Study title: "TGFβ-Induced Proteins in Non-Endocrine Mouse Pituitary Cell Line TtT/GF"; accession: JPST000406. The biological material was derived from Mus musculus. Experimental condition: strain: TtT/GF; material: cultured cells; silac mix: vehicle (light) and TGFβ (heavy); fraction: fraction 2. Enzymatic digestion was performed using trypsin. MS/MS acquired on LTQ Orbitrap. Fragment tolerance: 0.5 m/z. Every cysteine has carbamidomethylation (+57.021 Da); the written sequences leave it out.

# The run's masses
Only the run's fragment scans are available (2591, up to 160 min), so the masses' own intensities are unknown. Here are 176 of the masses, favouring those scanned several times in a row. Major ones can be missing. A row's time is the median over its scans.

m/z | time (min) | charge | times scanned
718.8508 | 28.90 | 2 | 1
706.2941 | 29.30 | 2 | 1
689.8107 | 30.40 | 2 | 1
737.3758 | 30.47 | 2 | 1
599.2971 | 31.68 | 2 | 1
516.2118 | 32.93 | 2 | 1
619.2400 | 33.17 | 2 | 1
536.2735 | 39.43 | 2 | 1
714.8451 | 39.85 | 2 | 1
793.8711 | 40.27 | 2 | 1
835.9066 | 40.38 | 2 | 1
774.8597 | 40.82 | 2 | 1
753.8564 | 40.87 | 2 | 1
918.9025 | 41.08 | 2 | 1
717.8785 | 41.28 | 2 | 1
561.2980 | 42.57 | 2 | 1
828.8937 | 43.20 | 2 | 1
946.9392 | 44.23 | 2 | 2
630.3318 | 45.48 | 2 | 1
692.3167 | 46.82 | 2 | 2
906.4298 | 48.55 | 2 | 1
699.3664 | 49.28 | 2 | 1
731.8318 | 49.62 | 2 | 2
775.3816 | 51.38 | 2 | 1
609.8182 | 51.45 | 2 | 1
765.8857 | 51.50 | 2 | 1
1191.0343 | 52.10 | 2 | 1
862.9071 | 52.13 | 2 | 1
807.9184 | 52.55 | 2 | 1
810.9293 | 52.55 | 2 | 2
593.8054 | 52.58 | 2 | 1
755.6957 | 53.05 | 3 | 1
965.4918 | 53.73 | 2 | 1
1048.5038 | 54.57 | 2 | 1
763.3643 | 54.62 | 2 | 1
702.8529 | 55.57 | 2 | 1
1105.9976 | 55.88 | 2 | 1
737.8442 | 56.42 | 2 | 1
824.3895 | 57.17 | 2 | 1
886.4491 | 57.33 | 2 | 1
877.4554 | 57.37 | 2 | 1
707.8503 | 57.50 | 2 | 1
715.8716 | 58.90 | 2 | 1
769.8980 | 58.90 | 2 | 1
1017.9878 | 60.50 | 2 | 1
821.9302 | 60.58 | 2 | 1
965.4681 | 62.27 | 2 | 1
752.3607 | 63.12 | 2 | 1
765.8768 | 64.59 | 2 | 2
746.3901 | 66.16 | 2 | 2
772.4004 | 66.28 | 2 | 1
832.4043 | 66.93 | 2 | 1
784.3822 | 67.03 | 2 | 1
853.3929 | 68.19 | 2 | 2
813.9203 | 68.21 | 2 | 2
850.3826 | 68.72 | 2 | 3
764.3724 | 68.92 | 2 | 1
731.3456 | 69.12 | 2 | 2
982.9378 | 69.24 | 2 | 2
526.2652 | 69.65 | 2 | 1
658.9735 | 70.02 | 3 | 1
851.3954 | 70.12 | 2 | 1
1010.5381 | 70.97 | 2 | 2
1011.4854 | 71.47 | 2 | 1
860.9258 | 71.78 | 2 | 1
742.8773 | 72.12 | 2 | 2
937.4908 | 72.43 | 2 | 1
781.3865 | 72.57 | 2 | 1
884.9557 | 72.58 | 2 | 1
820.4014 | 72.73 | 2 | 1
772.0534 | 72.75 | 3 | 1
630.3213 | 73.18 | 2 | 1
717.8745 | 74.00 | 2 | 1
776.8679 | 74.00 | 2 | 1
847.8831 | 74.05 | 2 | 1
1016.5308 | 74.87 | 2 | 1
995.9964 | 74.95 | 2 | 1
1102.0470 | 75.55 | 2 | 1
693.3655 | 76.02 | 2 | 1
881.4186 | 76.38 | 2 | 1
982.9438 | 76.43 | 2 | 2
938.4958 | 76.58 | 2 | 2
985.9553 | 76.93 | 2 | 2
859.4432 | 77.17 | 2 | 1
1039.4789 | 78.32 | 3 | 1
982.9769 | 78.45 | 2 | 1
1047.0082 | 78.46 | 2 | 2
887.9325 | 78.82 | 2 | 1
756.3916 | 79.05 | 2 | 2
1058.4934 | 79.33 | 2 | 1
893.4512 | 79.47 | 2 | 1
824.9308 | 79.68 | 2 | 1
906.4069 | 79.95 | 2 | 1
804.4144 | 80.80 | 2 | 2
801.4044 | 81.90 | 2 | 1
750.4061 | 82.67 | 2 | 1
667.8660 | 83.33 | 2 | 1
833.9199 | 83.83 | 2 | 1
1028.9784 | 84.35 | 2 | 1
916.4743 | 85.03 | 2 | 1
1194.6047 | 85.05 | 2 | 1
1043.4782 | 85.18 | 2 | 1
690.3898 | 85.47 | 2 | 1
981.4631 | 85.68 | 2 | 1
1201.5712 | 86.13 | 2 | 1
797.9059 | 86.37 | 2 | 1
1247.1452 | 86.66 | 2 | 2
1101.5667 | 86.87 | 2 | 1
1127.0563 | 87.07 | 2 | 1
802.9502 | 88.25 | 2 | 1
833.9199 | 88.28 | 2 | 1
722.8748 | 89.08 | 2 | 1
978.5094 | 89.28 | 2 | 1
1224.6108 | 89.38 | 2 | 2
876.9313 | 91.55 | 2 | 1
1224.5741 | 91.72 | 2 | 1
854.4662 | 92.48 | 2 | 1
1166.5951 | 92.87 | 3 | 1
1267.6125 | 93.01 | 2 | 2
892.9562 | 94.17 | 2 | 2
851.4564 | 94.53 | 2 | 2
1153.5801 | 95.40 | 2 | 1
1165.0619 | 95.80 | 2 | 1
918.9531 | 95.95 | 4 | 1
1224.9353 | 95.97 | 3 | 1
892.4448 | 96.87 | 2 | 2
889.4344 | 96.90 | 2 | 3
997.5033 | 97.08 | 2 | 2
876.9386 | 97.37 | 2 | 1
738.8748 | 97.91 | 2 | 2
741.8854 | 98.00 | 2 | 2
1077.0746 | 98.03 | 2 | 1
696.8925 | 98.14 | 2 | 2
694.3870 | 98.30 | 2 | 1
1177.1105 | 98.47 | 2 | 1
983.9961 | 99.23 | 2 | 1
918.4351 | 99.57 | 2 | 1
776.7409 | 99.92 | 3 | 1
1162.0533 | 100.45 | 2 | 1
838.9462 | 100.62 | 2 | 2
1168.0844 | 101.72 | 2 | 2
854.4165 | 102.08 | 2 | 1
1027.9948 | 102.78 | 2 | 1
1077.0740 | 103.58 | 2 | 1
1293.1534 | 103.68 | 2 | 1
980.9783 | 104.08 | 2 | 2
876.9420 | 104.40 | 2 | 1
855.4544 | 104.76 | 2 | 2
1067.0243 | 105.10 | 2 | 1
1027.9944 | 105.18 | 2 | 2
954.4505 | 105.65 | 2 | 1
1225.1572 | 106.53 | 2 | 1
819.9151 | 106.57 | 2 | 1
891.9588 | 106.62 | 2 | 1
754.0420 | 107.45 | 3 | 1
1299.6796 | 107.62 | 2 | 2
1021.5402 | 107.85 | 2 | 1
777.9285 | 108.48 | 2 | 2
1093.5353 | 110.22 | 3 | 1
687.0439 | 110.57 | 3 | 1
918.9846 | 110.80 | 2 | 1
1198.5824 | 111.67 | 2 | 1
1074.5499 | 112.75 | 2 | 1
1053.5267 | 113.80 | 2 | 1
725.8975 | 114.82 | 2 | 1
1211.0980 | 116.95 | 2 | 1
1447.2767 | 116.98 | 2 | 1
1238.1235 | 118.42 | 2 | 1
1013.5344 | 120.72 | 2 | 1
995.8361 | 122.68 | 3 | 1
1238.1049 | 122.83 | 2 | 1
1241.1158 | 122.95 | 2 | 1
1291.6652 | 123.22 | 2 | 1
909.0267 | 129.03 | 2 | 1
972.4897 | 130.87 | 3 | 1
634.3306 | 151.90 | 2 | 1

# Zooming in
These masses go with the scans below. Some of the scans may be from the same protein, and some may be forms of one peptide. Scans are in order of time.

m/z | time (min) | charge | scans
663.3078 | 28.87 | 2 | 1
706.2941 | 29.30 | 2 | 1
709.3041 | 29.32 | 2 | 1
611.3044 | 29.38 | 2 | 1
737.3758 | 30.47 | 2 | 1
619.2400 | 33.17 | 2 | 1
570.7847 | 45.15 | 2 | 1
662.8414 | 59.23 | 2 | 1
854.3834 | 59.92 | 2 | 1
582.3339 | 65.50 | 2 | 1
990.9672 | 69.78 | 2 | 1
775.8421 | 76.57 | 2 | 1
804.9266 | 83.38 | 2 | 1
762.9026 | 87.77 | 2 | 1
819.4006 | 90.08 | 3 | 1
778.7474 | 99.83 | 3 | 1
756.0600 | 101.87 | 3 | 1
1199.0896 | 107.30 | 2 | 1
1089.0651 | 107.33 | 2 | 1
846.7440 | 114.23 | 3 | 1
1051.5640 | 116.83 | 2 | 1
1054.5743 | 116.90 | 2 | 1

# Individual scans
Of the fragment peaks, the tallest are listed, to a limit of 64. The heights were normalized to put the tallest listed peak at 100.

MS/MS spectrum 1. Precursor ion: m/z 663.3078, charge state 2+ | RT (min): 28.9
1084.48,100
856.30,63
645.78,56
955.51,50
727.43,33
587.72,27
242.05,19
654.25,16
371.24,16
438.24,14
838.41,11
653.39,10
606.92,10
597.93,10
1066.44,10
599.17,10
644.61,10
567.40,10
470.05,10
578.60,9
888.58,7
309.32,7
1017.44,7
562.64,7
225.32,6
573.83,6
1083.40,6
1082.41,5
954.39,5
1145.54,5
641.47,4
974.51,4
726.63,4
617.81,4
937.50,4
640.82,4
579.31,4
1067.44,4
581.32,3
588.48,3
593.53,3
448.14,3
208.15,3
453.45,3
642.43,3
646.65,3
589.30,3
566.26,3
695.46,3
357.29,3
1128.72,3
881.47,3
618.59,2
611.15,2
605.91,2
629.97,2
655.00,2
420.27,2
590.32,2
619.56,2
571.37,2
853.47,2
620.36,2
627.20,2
Rank 1: LQEVECEEQR[Label:13C(6)]
Assignment confidence: 99%
Other candidates: nothing close
Protein: Sorting nexin-1 (Snx1, Q9WV80)
Matched peaks: {"1084.48": "y8+", "856.30": "y6+", "955.51": "y7+", "727.43": "y5+", "242.05": "b2+", "654.25": "precursor-H2O++", "371.24": "b3+", "438.24": "y3+", "838.41": "y6-H2O+", "606.92": "y9++", "597.93": "y9-H2O++", "1066.44": "y8-H2O+", "567.40": "y4+", "470.05": "b4+", "888.58": "b7+", "309.32": "y2+", "1017.44": "b8+", "225.32": "b2-NH3+", "1145.54": "b9+", "937.50": "y7-H2O+", "581.32": "b5-H2O+", "453.45": "b4-NH3+", "571.37": "a5+"}

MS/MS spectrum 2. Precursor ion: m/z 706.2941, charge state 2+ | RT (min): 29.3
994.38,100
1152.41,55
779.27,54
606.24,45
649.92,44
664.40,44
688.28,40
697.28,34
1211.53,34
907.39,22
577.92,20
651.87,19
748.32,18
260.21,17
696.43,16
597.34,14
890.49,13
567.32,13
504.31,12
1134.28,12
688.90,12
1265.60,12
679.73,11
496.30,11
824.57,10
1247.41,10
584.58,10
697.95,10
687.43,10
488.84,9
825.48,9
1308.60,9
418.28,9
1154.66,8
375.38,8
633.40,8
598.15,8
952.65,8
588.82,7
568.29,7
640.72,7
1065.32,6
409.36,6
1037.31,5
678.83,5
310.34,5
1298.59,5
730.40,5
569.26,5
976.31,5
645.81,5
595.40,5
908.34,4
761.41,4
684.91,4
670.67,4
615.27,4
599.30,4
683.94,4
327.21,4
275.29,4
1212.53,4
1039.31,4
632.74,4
Rank 1: LSGCSQDCEDLK
Assignment confidence: 99%
Other candidates: nothing close
Protein: Prolow-density lipoprotein receptor-related protein 1 (Lrp1, Q91ZX7)
Matched peaks: {"994.38": "y8+", "1152.41": "b10+", "779.27": "y6+", "606.24": "y10++", "649.92": "y11++", "664.40": "y5+", "697.28": "precursor-H2O++", "1211.53": "y10+", "907.39": "y7+", "577.92": "y9++", "748.32": "b7+", "260.21": "y2+", "597.34": "y10-H2O++", "504.31": "y4+", "1265.60": "b11+", "1247.41": "b11-H2O+", "488.84": "y8-H2O++", "418.28": "b4+", "1154.66": "y9+", "375.38": "y3+", "633.40": "b6+", "1037.31": "b9+", "1298.59": "y11+", "730.40": "b7-H2O+", "908.34": "b8+", "761.41": "y6-H2O+", "615.27": "b6-H2O+", "1212.53": "y10+ isotope"}

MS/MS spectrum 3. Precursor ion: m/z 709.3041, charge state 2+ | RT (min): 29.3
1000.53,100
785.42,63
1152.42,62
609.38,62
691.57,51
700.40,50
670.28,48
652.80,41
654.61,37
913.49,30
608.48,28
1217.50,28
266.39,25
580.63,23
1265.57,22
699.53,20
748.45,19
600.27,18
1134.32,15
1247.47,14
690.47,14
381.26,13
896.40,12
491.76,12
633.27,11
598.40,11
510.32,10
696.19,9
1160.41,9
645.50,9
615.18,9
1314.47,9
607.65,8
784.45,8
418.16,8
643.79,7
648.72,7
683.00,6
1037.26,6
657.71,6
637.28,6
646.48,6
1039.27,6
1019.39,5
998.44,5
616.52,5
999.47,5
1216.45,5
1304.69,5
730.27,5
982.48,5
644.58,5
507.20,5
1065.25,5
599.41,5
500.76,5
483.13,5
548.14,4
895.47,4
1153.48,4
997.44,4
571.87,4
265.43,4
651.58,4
Against scan 2, this peptide measures about 6.02 Da heavier. The peaks in common include scan 2's b4+, b6+, b7+, b9+, b10+ and b11+. Shifted by that mass: scan 2's y2+ to 266.39, y3+ to 381.26, y4+ to 510.32, y5+ to 670.28, y6+ to 785.42.
Rank 1: LSGCSQDCEDLK[Label:13C(6)]
Assignment confidence: 99%
Other candidates: nothing close
Protein: Prolow-density lipoprotein receptor-related protein 1 (Lrp1, Q91ZX7)
Matched peaks: {"1000.53": "y8+", "785.42": "y6+", "1152.42": "b10+", "609.38": "y10++", "700.40": "precursor-H2O++", "670.28": "y5+", "652.80": "y11++", "913.49": "y7+", "1217.50": "y10+", "266.39": "y2+", "1265.57": "b11+", "748.45": "b7+", "600.27": "y10-H2O++", "1134.32": "b10-H2O+", "1247.47": "b11-H2O+", "381.26": "y3+", "896.40": "y7-NH3+", "491.76": "y8-H2O++", "633.27": "b6+", "510.32": "y4+", "1160.41": "y9+", "615.18": "b6-H2O+", "418.16": "b4+", "1037.26": "b9+", "1019.39": "b9-H2O+", "1304.69": "y11+", "730.27": "b7-H2O+", "982.48": "y8-H2O+", "500.76": "y8++", "895.47": "y7-H2O+", "1153.48": "b10+ isotope"}

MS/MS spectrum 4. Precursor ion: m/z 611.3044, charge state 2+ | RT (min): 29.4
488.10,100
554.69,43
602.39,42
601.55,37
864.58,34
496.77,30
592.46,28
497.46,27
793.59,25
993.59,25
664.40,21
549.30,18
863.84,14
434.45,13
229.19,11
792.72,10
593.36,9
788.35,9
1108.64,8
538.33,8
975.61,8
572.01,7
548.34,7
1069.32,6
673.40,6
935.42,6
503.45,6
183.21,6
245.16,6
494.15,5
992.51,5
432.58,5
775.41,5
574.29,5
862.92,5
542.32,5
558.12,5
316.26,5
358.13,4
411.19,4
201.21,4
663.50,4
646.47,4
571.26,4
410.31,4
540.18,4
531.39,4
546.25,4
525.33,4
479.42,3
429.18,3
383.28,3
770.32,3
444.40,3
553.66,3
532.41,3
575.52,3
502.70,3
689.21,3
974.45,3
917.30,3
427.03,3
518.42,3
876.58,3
Rank 1: LDEAEDDFK[Label:13C(6)]K[Label:13C(6)]
Assignment confidence: 99%
Other candidates: nothing close
Protein: DnaJ homolog subfamily C member 3 (Dnajc3, Q91YW3)
Matched peaks: {"554.69": "y9++", "602.39": "precursor-H2O++", "864.58": "y7+", "497.46": "y8++", "793.59": "y6+", "993.59": "y8+", "664.40": "y5+", "549.30": "y4+", "434.45": "y3+", "229.19": "b2+", "788.35": "b7+", "1108.64": "y9+", "975.61": "y8-H2O+", "673.40": "b6+", "935.42": "b8+", "775.41": "y6-H2O+", "358.13": "b3+", "411.19": "b4-H2O+", "201.21": "a2+", "646.47": "y5-H2O+", "531.39": "y4-H2O+", "429.18": "b4+", "770.32": "b7-H2O+"}

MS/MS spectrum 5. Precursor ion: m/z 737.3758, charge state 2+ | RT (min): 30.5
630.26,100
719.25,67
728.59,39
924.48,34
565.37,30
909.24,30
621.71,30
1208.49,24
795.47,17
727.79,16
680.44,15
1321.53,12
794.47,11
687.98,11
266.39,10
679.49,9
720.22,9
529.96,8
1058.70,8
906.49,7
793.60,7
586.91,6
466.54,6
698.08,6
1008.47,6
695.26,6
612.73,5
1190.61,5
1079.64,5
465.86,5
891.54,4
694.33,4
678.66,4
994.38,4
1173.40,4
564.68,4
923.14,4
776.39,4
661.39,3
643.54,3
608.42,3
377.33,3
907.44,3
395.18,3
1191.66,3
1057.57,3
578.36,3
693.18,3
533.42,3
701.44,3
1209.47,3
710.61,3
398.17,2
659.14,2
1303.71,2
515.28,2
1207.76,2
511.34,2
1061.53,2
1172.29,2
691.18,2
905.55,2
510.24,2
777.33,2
Rank 1: VDSNK[Label:13C(6)]EDDVAELK[Label:13C(6)]
Assignment confidence: 99%
Other candidates: nothing close
Protein: Rap1 GTPase-GDP dissociation stimulator 1 (Rap1gds1, E9Q912)
Matched peaks: {"630.26": "y11++", "728.59": "precursor-H2O++", "924.48": "y8+", "565.37": "y5+", "909.24": "b8+", "1208.49": "b11+", "795.47": "y7+", "680.44": "y6+", "1321.53": "b12+", "794.47": "b7+", "687.98": "y12++", "266.39": "y2+", "679.49": "b6+", "529.96": "y9++", "1058.70": "y9+", "906.49": "y8-H2O+", "586.91": "y10++", "466.54": "y4+", "1008.47": "b9+", "1190.61": "b11-H2O+", "1079.64": "b10+", "891.54": "b8-H2O+", "776.39": "b7-H2O+", "661.39": "b6-H2O+", "377.33": "y3-H2O+", "395.18": "y3+", "533.42": "b5-NH3+", "1209.47": "b11+ isotope", "1303.71": "b12-H2O+", "1061.53": "b10-H2O+"}

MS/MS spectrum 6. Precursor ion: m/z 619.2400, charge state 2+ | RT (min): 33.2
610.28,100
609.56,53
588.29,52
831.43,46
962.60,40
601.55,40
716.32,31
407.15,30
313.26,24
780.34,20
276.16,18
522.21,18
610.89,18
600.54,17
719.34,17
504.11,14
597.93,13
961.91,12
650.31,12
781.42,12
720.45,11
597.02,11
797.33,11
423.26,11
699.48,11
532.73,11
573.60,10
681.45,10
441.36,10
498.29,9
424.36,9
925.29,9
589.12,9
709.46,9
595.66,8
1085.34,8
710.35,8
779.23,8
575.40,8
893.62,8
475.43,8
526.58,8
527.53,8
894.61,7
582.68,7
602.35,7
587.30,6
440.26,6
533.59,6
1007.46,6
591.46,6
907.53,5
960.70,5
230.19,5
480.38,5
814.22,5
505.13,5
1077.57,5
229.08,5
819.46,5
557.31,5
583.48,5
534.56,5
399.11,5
Rank 1: CDMDQFQCK[Label:13C(6)]
Assignment confidence: 99%
Other candidates: nothing close
Protein: Prolow-density lipoprotein receptor-related protein 1 (Lrp1, Q91ZX7)
Matched peaks: {"610.28": "precursor-H2O++", "588.29": "y4+", "831.43": "y6+", "962.60": "y7+", "716.32": "y5+", "407.15": "b3+", "313.26": "y2+", "780.34": "b6-NH3+", "276.16": "b2+", "522.21": "b4+", "504.11": "b4-H2O+", "650.31": "b5+", "781.42": "b6-NH3+ isotope", "797.33": "b6+", "423.26": "y3-H2O+", "441.36": "y3+", "925.29": "b7+", "589.12": "y4+ isotope", "1085.34": "b8+", "779.23": "b6-H2O+", "505.13": "b4-H2O+ isotope", "1077.57": "y8+"}

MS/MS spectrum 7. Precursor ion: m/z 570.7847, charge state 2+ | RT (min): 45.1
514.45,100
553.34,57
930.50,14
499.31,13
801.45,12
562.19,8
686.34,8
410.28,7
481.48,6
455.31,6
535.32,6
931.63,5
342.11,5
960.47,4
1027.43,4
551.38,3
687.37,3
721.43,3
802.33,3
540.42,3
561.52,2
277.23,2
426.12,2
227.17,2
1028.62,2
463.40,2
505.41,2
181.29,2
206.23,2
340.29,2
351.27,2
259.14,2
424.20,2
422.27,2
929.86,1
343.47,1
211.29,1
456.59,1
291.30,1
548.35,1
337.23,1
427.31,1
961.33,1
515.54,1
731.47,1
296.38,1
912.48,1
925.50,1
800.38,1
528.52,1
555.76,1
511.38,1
Rank 1: LPEDLYNDR[Label:13C(6)]
Assignment confidence: 99%
Other candidates: nothing close
Protein: Cytochrome b-c1 complex subunit 7 (Uqcrb, Q9D855)
Matched peaks: {"514.45": "y8++", "930.50": "y7+", "801.45": "y6+", "686.34": "y5+", "410.28": "y3+", "455.31": "b4+", "931.63": "y7+ isotope", "960.47": "b8+", "1027.43": "y8+", "687.37": "y5+ isotope", "802.33": "y6+ isotope", "540.42": "a5+", "1028.62": "y8+ isotope", "961.33": "b8+ isotope"}

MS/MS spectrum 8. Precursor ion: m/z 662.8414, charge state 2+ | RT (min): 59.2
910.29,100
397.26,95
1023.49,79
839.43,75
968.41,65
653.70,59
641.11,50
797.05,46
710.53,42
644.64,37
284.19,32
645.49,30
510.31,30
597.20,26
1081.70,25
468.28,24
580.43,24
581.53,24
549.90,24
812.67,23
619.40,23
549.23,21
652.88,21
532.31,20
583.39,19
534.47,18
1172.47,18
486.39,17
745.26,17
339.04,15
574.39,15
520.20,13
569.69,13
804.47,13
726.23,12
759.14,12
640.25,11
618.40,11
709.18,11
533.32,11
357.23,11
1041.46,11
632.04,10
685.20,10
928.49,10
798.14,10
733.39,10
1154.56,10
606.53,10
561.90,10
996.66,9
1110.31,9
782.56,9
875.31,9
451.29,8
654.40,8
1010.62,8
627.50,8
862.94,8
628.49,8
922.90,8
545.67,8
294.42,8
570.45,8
Rank 1: ENLEEEAIIMK[Label:13C(6)]
Assignment confidence: 99%
Other candidates: nothing close
Protein: NADH dehydrogenase [ubiquinone] 1 alpha subcomplex subunit 13 (Ndufa13, Q9ERS2)
Matched peaks: {"397.26": "y3+", "1023.49": "b9-H2O+", "839.43": "y7+", "968.41": "y8+", "653.70": "precursor-H2O++", "710.53": "y6+", "284.19": "y2+", "510.31": "y4+", "597.20": "b5-H2O+", "1081.70": "y9+", "468.28": "b4-H2O+", "1172.47": "b10+", "486.39": "b4+", "339.04": "b3-H2O+", "726.23": "b6-H2O+", "357.23": "b3+", "1041.46": "b9+", "928.49": "b8+", "1154.56": "b10-H2O+"}

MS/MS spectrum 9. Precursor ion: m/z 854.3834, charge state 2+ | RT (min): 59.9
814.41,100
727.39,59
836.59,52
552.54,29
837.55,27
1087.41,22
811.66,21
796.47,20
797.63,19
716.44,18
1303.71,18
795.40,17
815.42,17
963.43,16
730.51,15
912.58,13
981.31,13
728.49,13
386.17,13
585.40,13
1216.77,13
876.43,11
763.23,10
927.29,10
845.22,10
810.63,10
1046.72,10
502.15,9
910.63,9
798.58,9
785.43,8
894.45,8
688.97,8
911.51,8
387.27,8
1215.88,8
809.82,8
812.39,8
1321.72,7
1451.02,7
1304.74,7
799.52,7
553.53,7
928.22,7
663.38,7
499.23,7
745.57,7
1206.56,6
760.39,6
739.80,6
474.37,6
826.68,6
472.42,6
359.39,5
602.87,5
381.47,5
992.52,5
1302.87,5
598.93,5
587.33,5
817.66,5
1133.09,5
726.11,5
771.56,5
Rank 1: EFGASECISPQDFSK[Label:13C(6)]
Assignment confidence: 99%
Other candidates: nothing close
Protein: Alcohol dehydrogenase class-3 (Adh5, P28474)
Matched peaks: {"814.41": "y7+", "727.39": "y6+", "1087.41": "y9+", "796.47": "y7-H2O+", "716.44": "y13++", "1303.71": "y11+", "815.42": "y7+ isotope", "963.43": "b9-H2O+", "981.31": "b9+", "728.49": "y6+ isotope", "1216.77": "y10+", "876.43": "b8-H2O+", "763.23": "b7-H2O+", "927.29": "y8+", "845.22": "precursor-H2O++", "502.15": "y4+", "894.45": "b8+", "1321.72": "b12+", "1304.74": "y11+ isotope", "928.22": "y8+ isotope", "1206.56": "b11+", "474.37": "b5-H2O+"}

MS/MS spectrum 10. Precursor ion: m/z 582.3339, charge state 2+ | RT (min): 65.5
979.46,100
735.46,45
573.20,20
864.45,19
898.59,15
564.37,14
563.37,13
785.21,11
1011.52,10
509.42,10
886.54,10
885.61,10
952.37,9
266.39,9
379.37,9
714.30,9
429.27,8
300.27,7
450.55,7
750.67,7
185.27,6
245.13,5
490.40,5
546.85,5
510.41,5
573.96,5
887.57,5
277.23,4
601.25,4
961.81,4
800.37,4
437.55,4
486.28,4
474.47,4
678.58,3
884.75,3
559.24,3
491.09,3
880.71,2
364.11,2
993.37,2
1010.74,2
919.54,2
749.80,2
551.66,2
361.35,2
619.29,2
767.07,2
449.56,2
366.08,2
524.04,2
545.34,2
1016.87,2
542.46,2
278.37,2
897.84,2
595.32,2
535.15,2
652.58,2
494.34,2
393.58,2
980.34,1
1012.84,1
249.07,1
Rank 1: ALDEGDIALLK[Label:13C(6)]
Assignment confidence: 99%
Other candidates: nothing close
Protein: 26S proteasome regulatory subunit 7 (Psmc2, P46471)
Matched peaks: {"979.46": "y9+", "735.46": "y7+", "864.45": "y8+", "898.59": "b9+", "563.37": "y5+", "785.21": "b8+", "1011.52": "b10+", "266.39": "y2+", "379.37": "y3+", "714.30": "b7+", "429.27": "b4+", "300.27": "b3+", "450.55": "y4+", "185.27": "b2+", "490.40": "y9++", "546.85": "y10++", "601.25": "b6+", "486.28": "b5+", "678.58": "y6+", "361.35": "y3-H2O+", "980.34": "y9+ isotope"}

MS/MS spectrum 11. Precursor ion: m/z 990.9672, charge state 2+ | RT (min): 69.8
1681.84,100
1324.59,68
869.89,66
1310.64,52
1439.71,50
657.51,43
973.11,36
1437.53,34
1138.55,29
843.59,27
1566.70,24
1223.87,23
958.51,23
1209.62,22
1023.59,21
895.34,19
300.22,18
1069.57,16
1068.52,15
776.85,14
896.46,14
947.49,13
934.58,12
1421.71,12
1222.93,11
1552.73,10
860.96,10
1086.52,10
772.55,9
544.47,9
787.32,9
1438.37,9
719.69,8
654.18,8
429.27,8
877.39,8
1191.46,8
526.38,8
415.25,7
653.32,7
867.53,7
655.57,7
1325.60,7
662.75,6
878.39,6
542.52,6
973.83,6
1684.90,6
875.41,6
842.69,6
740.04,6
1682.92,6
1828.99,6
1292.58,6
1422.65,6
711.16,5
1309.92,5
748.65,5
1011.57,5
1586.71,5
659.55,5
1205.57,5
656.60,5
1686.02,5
Rank 1: IEWLESHQDADIEDFK[Label:13C(6)]
Assignment confidence: 99%
Other candidates: nothing close
Protein: Endoplasmic reticulum chaperone BiP (Hspa5, P20029)
Matched peaks: {"1681.84": "b14+", "1324.59": "b11+", "869.89": "y14++", "1310.64": "y11+", "1439.71": "y12+", "657.51": "y5+", "1437.53": "b12+", "1138.55": "b9+", "843.59": "y7+", "1566.70": "b13+", "958.51": "y8+", "1209.62": "b10+", "1023.59": "b8+", "895.34": "b7+", "300.22": "y2+", "1069.57": "y9-NH3+", "1068.52": "y9-H2O+", "776.85": "y13++", "934.58": "y15++", "1421.71": "y12-H2O+", "1552.73": "y13+", "860.96": "y14-H2O++", "1086.52": "y9+", "772.55": "y6+", "544.47": "y4+", "1438.37": "b12+ isotope", "429.27": "b3+", "877.39": "b7-H2O+", "1191.46": "b10-H2O+", "526.38": "y4-H2O+", "415.25": "y3+", "653.32": "b5-H2O+", "867.53": "a7+", "1325.60": "b11+ isotope", "542.52": "b4+", "1682.92": "b14+ isotope", "1828.99": "b15+", "1292.58": "y11-H2O+", "1205.57": "y10-H2O+"}

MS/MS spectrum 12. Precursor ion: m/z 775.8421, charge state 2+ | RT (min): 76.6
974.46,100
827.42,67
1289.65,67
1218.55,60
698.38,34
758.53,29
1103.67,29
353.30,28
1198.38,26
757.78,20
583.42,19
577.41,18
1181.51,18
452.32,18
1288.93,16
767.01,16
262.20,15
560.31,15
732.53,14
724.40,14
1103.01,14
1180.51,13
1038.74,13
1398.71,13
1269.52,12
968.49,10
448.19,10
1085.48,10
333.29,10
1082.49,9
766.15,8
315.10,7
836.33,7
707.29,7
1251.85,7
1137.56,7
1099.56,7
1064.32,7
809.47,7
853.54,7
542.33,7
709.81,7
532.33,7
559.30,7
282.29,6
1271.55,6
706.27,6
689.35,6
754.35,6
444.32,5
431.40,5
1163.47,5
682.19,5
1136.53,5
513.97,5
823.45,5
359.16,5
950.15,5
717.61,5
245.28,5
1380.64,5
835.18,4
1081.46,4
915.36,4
Rank 1: FNADEFEDMVAEK[Label:13C(6)]
Assignment confidence: 99%
Other candidates: nothing close
Protein: Large ribosomal subunit protein uL16 (Rpl10, Q6ZWV3)
Matched peaks: {"974.46": "y8+", "827.42": "y7+", "1289.65": "y11+", "1218.55": "y10+", "698.38": "y6+", "1103.67": "y9+", "353.30": "y3+", "583.42": "y5+", "577.41": "b5+", "1181.51": "b10-NH3+", "452.32": "y4+", "767.01": "precursor-H2O++", "262.20": "b2+", "560.31": "b5-NH3+", "724.40": "b6+", "1180.51": "b10-H2O+", "1398.71": "b12+", "1269.52": "b11+", "968.49": "b8+", "448.19": "b4+", "1085.48": "y9-H2O+", "333.29": "b3+", "1082.49": "b9-NH3+", "315.10": "b3-H2O+", "836.33": "b7-NH3+", "707.29": "b6-NH3+", "1099.56": "b9+", "809.47": "y7-H2O+", "853.54": "b7+", "559.30": "b5-H2O+", "282.29": "y2+", "1271.55": "y11-H2O+", "706.27": "b6-H2O+", "245.28": "b2-NH3+", "1380.64": "b12-H2O+", "1081.46": "b9-H2O+"}

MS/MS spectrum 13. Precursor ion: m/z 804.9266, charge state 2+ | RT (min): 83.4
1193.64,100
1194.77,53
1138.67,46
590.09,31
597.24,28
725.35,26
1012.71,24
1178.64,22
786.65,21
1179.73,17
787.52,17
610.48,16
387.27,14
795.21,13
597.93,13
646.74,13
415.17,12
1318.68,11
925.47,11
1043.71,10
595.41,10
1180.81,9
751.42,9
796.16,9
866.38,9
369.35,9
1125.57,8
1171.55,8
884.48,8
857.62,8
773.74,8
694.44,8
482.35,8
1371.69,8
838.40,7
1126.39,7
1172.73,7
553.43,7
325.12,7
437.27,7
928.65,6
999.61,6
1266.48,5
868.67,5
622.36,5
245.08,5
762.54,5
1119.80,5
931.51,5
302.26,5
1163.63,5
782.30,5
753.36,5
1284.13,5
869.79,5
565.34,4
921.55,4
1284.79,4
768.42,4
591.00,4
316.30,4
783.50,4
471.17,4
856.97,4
Rank 1: LAVEALSSLDGDLSGR[Label:13C(6)]
Assignment confidence: 99%
Other candidates: nothing close
Protein: Creatine kinase B-type (Ckb, Q04447)
Matched peaks: {"590.09": "y12-H2O++", "597.24": "b6+", "725.35": "y7+", "1012.71": "y10+", "1178.64": "y12-H2O+", "1179.73": "y12-H2O+ isotope", "610.48": "y6+", "925.47": "y9+", "866.38": "b9-H2O+", "1125.57": "y11+", "1171.55": "b12+", "884.48": "b9+", "1371.69": "b14+", "838.40": "y8+", "1126.39": "y11+ isotope", "1172.73": "b12+ isotope", "553.43": "y5+", "325.12": "y3+", "999.61": "b10+", "753.36": "b8-H2O+", "1284.79": "b13+"}

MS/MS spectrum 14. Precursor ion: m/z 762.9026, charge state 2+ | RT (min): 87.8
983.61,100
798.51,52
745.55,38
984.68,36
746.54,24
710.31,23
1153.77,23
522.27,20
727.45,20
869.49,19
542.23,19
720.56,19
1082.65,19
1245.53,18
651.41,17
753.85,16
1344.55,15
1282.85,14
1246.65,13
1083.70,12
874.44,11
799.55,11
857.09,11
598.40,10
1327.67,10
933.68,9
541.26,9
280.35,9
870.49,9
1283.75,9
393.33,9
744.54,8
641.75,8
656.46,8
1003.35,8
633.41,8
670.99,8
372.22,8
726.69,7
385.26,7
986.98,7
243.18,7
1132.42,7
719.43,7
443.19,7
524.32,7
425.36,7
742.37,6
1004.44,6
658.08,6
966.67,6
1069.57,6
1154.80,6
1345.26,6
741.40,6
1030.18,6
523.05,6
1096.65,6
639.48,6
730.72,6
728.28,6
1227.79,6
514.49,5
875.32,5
Rank 1: IEEAVNAFEELVR[Label:13C(6)]
Assignment confidence: 99%
Other candidates: nothing close
Protein: Aspartyl/asparaginyl beta-hydroxylase (Asph, Q8BSY0)
Matched peaks: {"983.61": "y8+", "798.51": "y6+", "984.68": "y8+ isotope", "710.31": "b7-NH3+", "1153.77": "y10+", "522.27": "y4+", "727.45": "b7+", "869.49": "y7+", "542.23": "b5+", "1082.65": "y9+", "1245.53": "b11+", "651.41": "y5+", "753.85": "precursor-H2O++", "1344.55": "b12+", "1282.85": "y11+", "1246.65": "b11+ isotope", "1083.70": "y9+ isotope", "874.44": "b8+", "799.55": "y6+ isotope", "1327.67": "b12-NH3+", "280.35": "y2+", "870.49": "y7+ isotope", "1283.75": "y11+ isotope", "393.33": "y3+", "641.75": "y11++", "656.46": "b6+", "1003.35": "b9+", "633.41": "y5-H2O+", "372.22": "b3+", "243.18": "b2+", "1132.42": "b10+", "443.19": "b4+", "524.32": "b5-H2O+", "425.36": "b4-H2O+", "1004.44": "b9+ isotope", "966.67": "y8-NH3+", "1154.80": "y10+ isotope", "639.48": "b6-NH3+", "728.28": "b7+ isotope", "1227.79": "b11-H2O+", "514.49": "a5+", "875.32": "b8+ isotope"}

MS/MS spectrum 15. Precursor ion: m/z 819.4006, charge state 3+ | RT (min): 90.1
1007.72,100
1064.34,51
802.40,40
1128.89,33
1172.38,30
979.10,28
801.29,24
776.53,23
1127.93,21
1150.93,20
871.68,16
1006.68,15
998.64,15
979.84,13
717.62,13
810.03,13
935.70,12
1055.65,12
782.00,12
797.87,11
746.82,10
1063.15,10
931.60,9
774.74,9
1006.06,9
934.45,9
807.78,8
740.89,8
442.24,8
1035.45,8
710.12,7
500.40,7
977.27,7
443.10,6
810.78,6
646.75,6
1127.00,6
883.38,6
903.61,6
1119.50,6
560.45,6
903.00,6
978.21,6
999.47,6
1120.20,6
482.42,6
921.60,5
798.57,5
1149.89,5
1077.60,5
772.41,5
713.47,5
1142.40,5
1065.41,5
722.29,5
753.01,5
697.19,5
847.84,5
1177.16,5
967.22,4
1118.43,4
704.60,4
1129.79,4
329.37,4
Rank 1: ISELGSQLSDEAVEDGLFHEFK[Label:13C(6)]
Assignment confidence: 99%
Other candidates: nothing close
Protein: RNA-binding protein 15 (Rbm15, Q0VBL3)
Matched peaks: {"1007.72": "y18++", "1064.34": "y19++", "1128.89": "y20++", "1172.38": "y21++", "979.10": "y17++", "871.68": "y15++", "998.64": "y8+", "935.70": "y16++", "782.00": "y21+++", "500.40": "b5+", "883.38": "y7+", "999.47": "y8+ isotope", "713.47": "y5+"}

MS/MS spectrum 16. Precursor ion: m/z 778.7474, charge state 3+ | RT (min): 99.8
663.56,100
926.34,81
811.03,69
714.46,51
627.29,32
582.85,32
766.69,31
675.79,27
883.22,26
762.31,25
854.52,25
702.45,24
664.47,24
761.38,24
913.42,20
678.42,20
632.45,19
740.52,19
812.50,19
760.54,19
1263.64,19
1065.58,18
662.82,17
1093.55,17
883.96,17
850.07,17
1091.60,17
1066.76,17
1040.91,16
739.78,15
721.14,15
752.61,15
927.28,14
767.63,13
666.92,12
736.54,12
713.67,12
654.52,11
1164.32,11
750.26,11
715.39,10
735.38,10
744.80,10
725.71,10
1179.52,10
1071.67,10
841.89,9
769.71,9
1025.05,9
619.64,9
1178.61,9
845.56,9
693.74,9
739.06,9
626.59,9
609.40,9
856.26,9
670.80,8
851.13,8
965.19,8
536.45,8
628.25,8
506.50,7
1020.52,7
Rank 1: GPLLDDGALLQAVSAGAASPEFTK[Label:13C(6)]
Assignment confidence: 90%
Other candidates: nothing close
Protein: Protein FAM98A (Fam98a, Q3TJZ6)
Matched peaks: {"811.03": "b18++", "714.46": "y6+", "627.29": "y5+", "582.85": "b12++", "766.69": "b17-H2O++", "675.79": "b14++", "854.52": "b19++", "702.45": "b15-H2O++", "913.42": "y9+", "632.45": "b13++", "1263.64": "b13+", "1065.58": "a11+", "1093.55": "b11+", "1091.60": "b23++", "1040.91": "b22++", "739.78": "b16++", "715.39": "y6+ isotope", "845.56": "b19-H2O++", "856.26": "y8+", "628.25": "y5+ isotope"}

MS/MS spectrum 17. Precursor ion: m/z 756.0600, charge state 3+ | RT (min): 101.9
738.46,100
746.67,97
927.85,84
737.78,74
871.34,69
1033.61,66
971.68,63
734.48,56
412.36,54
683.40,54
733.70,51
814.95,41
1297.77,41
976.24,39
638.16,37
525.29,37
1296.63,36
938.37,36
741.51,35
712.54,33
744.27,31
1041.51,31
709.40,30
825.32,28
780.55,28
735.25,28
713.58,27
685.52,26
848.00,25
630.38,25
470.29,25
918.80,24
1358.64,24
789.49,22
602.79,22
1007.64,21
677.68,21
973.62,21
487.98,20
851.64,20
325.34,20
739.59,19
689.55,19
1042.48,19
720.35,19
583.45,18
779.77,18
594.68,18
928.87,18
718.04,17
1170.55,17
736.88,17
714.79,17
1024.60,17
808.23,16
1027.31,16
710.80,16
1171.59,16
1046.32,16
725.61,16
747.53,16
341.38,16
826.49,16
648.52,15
Rank 1: SINPDEAVAYGAAVQAAILSGDK[Label:13C(6)]
Assignment confidence: 99%
Other candidates: nothing close
Protein: Heat shock cognate 71 kDa protein (Hspa8, P63017)
Matched peaks: {"927.85": "y19++ or b19++", "871.34": "b18++", "1033.61": "y21++", "971.68": "b20++", "412.36": "y4+ or b4+", "814.95": "b17++", "525.29": "y5+", "744.27": "b15++", "709.40": "y7+ or b7-H2O+", "780.55": "y8+", "685.52": "y14++", "630.38": "b13++", "1358.64": "b14+", "1007.64": "y10+", "325.34": "y3+", "779.77": "b16++", "1170.55": "b12-H2O+"}

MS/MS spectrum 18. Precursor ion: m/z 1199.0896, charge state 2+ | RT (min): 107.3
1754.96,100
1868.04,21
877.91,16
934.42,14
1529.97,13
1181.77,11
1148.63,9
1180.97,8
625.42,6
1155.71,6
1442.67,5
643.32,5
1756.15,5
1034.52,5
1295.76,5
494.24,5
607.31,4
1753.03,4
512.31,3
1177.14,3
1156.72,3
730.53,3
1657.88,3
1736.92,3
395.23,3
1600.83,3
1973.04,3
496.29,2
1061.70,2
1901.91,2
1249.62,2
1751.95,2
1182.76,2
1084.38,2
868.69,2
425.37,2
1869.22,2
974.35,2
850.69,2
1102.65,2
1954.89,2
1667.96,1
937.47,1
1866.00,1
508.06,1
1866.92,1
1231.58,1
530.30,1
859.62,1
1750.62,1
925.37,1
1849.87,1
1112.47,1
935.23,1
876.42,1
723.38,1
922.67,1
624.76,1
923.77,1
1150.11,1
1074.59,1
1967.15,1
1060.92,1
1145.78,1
Rank 1: ETVTVLPGASFFSSDESFAMIR[Label:13C(6)]
Assignment confidence: 99%
Other candidates: nothing close
Protein: Succinyl-CoA:3-ketoacid coenzyme A transferase 1, mitochondrial (Oxct1, Q9D0K2)
Matched peaks: {"1754.96": "y16+", "1868.04": "y17+", "877.91": "y16++", "934.42": "y17++", "1529.97": "y13+", "1148.63": "y10+", "1442.67": "y12+", "1756.15": "y16+ isotope", "1034.52": "y19++", "1295.76": "y11+", "512.31": "b5-H2O+", "730.53": "y6+", "1657.88": "y15+", "1600.83": "y14+", "1973.04": "b19+", "496.29": "y4+", "1061.70": "y9+", "1901.91": "b18+", "1249.62": "b12+", "1084.38": "y20++", "868.69": "b9+", "425.37": "y3+", "1869.22": "y17+ isotope", "1102.65": "b11+"}

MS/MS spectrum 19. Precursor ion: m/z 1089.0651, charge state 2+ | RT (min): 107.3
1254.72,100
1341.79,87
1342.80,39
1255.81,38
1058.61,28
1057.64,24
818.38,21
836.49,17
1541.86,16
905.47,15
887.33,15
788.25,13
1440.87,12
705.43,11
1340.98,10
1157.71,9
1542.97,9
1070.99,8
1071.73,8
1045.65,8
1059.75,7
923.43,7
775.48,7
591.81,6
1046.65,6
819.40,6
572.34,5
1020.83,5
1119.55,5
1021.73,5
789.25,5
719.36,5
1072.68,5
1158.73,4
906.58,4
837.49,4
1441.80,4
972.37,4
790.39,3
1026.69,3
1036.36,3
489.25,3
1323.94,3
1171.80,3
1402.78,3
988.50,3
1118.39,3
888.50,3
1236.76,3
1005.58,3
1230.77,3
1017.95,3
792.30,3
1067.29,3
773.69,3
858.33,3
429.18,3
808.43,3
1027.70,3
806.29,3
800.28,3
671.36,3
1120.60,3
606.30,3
Rank 1: FPDYLTVSPPIGDLQAFYK[Label:13C(6)]
Assignment confidence: 90%
Other candidates: nothing close
Protein: Arginine--tRNA ligase, cytoplasmic (Rars1, Q9D0I9)
Matched peaks: {"1254.72": "y11+", "1341.79": "y12+", "1342.80": "y12+ isotope", "1255.81": "y11+ isotope", "818.38": "b7-H2O+", "836.49": "b7+", "1541.86": "y14+", "905.47": "b8-H2O+", "1440.87": "y13+", "1157.71": "y10+", "1542.97": "y14+ isotope", "923.43": "b8+", "775.48": "y6+", "819.40": "b7-H2O+ isotope", "719.36": "b6-H2O+", "1158.73": "y10+ isotope", "906.58": "b8-H2O+ isotope", "837.49": "b7+ isotope", "1441.80": "y13+ isotope", "1402.78": "b13+", "1236.76": "y11-H2O+", "1230.77": "b11+", "808.43": "a7+", "671.36": "y12++"}

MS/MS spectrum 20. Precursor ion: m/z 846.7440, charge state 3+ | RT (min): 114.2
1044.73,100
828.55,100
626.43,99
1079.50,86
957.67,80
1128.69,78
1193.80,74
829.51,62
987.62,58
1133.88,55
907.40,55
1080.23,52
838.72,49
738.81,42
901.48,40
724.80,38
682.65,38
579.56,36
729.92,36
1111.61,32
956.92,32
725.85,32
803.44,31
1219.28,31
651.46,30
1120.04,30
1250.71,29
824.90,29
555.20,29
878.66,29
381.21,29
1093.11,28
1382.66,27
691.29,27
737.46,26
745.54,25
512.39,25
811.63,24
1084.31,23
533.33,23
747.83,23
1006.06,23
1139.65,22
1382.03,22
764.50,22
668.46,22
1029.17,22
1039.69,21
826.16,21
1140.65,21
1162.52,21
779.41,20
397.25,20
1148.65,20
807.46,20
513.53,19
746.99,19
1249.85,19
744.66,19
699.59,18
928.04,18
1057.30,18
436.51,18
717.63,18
Rank 1: ILQSSSEVGYDAMLGDFVNMVEK[Label:13C(6)]
Assignment confidence: 99%
Other candidates: nothing close
Protein: 60 kDa heat shock protein, mitochondrial (Hspd1, P63038)
Matched peaks: {"1044.73": "y9+", "626.43": "y5+", "1079.50": "b20++", "1193.80": "b22++", "987.62": "y8+", "907.40": "b17++", "901.48": "b9+", "682.65": "b13-H2O++", "579.56": "y10++", "956.92": "b18++", "1250.71": "b12+", "381.21": "y3+", "691.29": "b13++", "745.54": "b7+", "512.39": "y4+", "747.83": "b14++", "1139.65": "y10-H2O+"}

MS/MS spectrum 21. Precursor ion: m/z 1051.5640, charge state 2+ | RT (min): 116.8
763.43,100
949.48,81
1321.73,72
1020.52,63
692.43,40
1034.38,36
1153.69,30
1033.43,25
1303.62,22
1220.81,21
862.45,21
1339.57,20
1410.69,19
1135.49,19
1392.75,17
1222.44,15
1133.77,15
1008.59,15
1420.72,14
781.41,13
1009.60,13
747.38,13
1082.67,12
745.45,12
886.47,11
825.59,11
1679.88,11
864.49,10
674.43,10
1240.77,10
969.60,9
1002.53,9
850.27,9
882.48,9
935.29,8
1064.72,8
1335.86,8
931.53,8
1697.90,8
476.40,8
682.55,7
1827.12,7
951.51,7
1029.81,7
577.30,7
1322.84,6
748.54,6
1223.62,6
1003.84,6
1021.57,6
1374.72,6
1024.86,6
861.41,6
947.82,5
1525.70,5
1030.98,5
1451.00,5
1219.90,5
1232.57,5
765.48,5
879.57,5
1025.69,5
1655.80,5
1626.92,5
Rank 1: LVLEQVVTSIASVADTAEEK
Assignment confidence: 99%
Other candidates: nothing close
Protein: Importin-5 (Ipo5, Q8BKC5)
Matched peaks: {"763.43": "y7+", "949.48": "y9+", "1321.73": "y13+", "1020.52": "y10+", "692.43": "y6+", "1153.69": "b11+", "1303.62": "y13-H2O+", "1220.81": "y12+", "862.45": "y8+", "1392.75": "b14-H2O+", "1133.77": "y11+", "1420.72": "y14+", "781.41": "b7+", "1082.67": "b10+", "745.45": "y7-H2O+", "1679.88": "b17-H2O+", "864.49": "b8-H2O+", "674.43": "y6-H2O+", "1240.77": "b12+", "969.60": "b9+", "1002.53": "y10-H2O+", "882.48": "b8+", "1064.72": "b10-H2O+", "931.53": "y9-H2O+", "1697.90": "b17+", "476.40": "y4+", "682.55": "b6+", "1827.12": "b18+", "951.51": "b9-H2O+", "577.30": "y5+", "1021.57": "y10+ isotope", "1626.92": "b16+"}

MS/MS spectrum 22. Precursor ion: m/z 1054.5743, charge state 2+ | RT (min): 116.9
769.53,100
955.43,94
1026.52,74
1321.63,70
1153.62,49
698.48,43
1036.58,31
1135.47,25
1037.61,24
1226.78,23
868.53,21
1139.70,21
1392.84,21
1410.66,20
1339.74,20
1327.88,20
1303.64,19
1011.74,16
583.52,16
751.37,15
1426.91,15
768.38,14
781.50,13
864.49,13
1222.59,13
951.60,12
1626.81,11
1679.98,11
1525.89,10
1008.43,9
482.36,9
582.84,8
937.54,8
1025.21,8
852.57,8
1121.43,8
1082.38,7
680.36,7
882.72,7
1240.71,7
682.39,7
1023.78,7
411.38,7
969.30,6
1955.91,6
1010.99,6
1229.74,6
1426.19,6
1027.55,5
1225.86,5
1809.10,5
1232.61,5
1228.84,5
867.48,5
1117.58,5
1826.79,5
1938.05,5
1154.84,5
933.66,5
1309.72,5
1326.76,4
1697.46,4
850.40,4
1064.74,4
Against scan 21, this peptide measures about 6.02 Da heavier. Shared peaks include scan 21's b6+, b7+, b8+, b11+, b12+ and b16+. Moved by the same mass: scan 21's y4+ to 482.36, y6+ to 698.48, y7+ to 769.53, y8+ to 868.53, y9+ to 955.43.
Rank 1: LVLEQVVTSIASVADTAEEK[Label:13C(6)]
Assignment confidence: 99%
Other candidates: nothing close
Protein: Importin-5 (Ipo5, Q8BKC5)
Matched peaks: {"769.53": "y7+", "955.43": "y9+", "1026.52": "y10+", "1153.62": "b11+", "698.48": "y6+", "1226.78": "y12+", "868.53": "y8+", "1139.70": "y11+", "1392.84": "b14-H2O+", "1339.74": "b13+", "1327.88": "y13+", "583.52": "b5+ or y5+", "751.37": "y7-H2O+", "1426.91": "y14+", "781.50": "b7+", "864.49": "b8-H2O+", "951.60": "b9-H2O+", "1626.81": "b16+", "1679.98": "b17-H2O+", "1525.89": "y15+ or b15+", "482.36": "y4+", "937.54": "y9-H2O+", "680.36": "y6-H2O+", "882.72": "b8+", "1240.71": "b12+", "682.39": "b6+", "411.38": "y3+", "1955.91": "b19+", "1027.55": "y10+ isotope", "1809.10": "b18-H2O+", "1938.05": "b19-H2O+", "1309.72": "y13-H2O+", "850.40": "y8-H2O+", "1064.74": "b10-H2O+"}

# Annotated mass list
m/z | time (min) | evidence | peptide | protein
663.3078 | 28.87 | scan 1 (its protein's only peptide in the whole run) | LQEVECEEQR[Label:13C(6)] | Snx1 (rests on one peptide)
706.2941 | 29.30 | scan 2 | LSGCSQDCEDLK | Lrp1
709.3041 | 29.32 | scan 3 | LSGCSQDCEDLK[Label:13C(6)] | Lrp1
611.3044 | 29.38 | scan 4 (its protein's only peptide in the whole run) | LDEAEDDFK[Label:13C(6)]K[Label:13C(6)] | Dnajc3 (rests on one peptide)
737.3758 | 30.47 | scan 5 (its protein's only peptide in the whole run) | VDSNK[Label:13C(6)]EDDVAELK[Label:13C(6)] | Rap1gds1 (rests on one peptide)
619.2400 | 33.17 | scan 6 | CDMDQFQCK[Label:13C(6)] | Lrp1
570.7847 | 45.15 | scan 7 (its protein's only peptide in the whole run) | LPEDLYNDR[Label:13C(6)] | Uqcrb (rests on one peptide)
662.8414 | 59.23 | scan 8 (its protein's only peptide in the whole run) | ENLEEEAIIMK[Label:13C(6)] | Ndufa13 (rests on one peptide)
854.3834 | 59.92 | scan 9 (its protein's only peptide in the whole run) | EFGASECISPQDFSK[Label:13C(6)] | Adh5 (rests on one peptide)
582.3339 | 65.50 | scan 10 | ALDEGDIALLK[Label:13C(6)] | Psmc2
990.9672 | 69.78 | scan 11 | IEWLESHQDADIEDFK[Label:13C(6)] | Hspa5
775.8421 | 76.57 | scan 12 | FNADEFEDMVAEK[Label:13C(6)] | Rpl10
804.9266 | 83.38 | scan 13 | LAVEALSSLDGDLSGR[Label:13C(6)] | Ckb
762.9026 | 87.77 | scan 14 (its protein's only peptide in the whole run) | IEEAVNAFEELVR[Label:13C(6)] | Asph (rests on one peptide)
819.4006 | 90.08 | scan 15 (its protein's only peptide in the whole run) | ISELGSQLSDEAVEDGLFHEFK[Label:13C(6)] | Rbm15 (rests on one peptide)
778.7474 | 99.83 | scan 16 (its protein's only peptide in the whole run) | GPLLDDGALLQAVSAGAASPEFTK[Label:13C(6)] | Fam98a (rests on one peptide)
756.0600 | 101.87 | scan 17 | SINPDEAVAYGAAVQAAILSGDK[Label:13C(6)] | Hspa8
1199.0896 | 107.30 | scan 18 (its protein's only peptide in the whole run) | ETVTVLPGASFFSSDESFAMIR[Label:13C(6)] | Oxct1 (rests on one peptide)
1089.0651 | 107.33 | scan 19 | FPDYLTVSPPIGDLQAFYK[Label:13C(6)] | Rars1
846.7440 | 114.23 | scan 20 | ILQSSSEVGYDAMLGDFVNMVEK[Label:13C(6)] | Hspd1
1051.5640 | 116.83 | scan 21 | LVLEQVVTSIASVADTAEEK | Ipo5
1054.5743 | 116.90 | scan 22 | LVLEQVVTSIASVADTAEEK[Label:13C(6)] | Ipo5

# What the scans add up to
- Scans 2, 3 and 6: 2 peptides of Prolow-density lipoprotein receptor-related protein 1 (Lrp1, Q91ZX7). These scans cover residues 2950-2961 and 3614-3622 of its 4545 residues.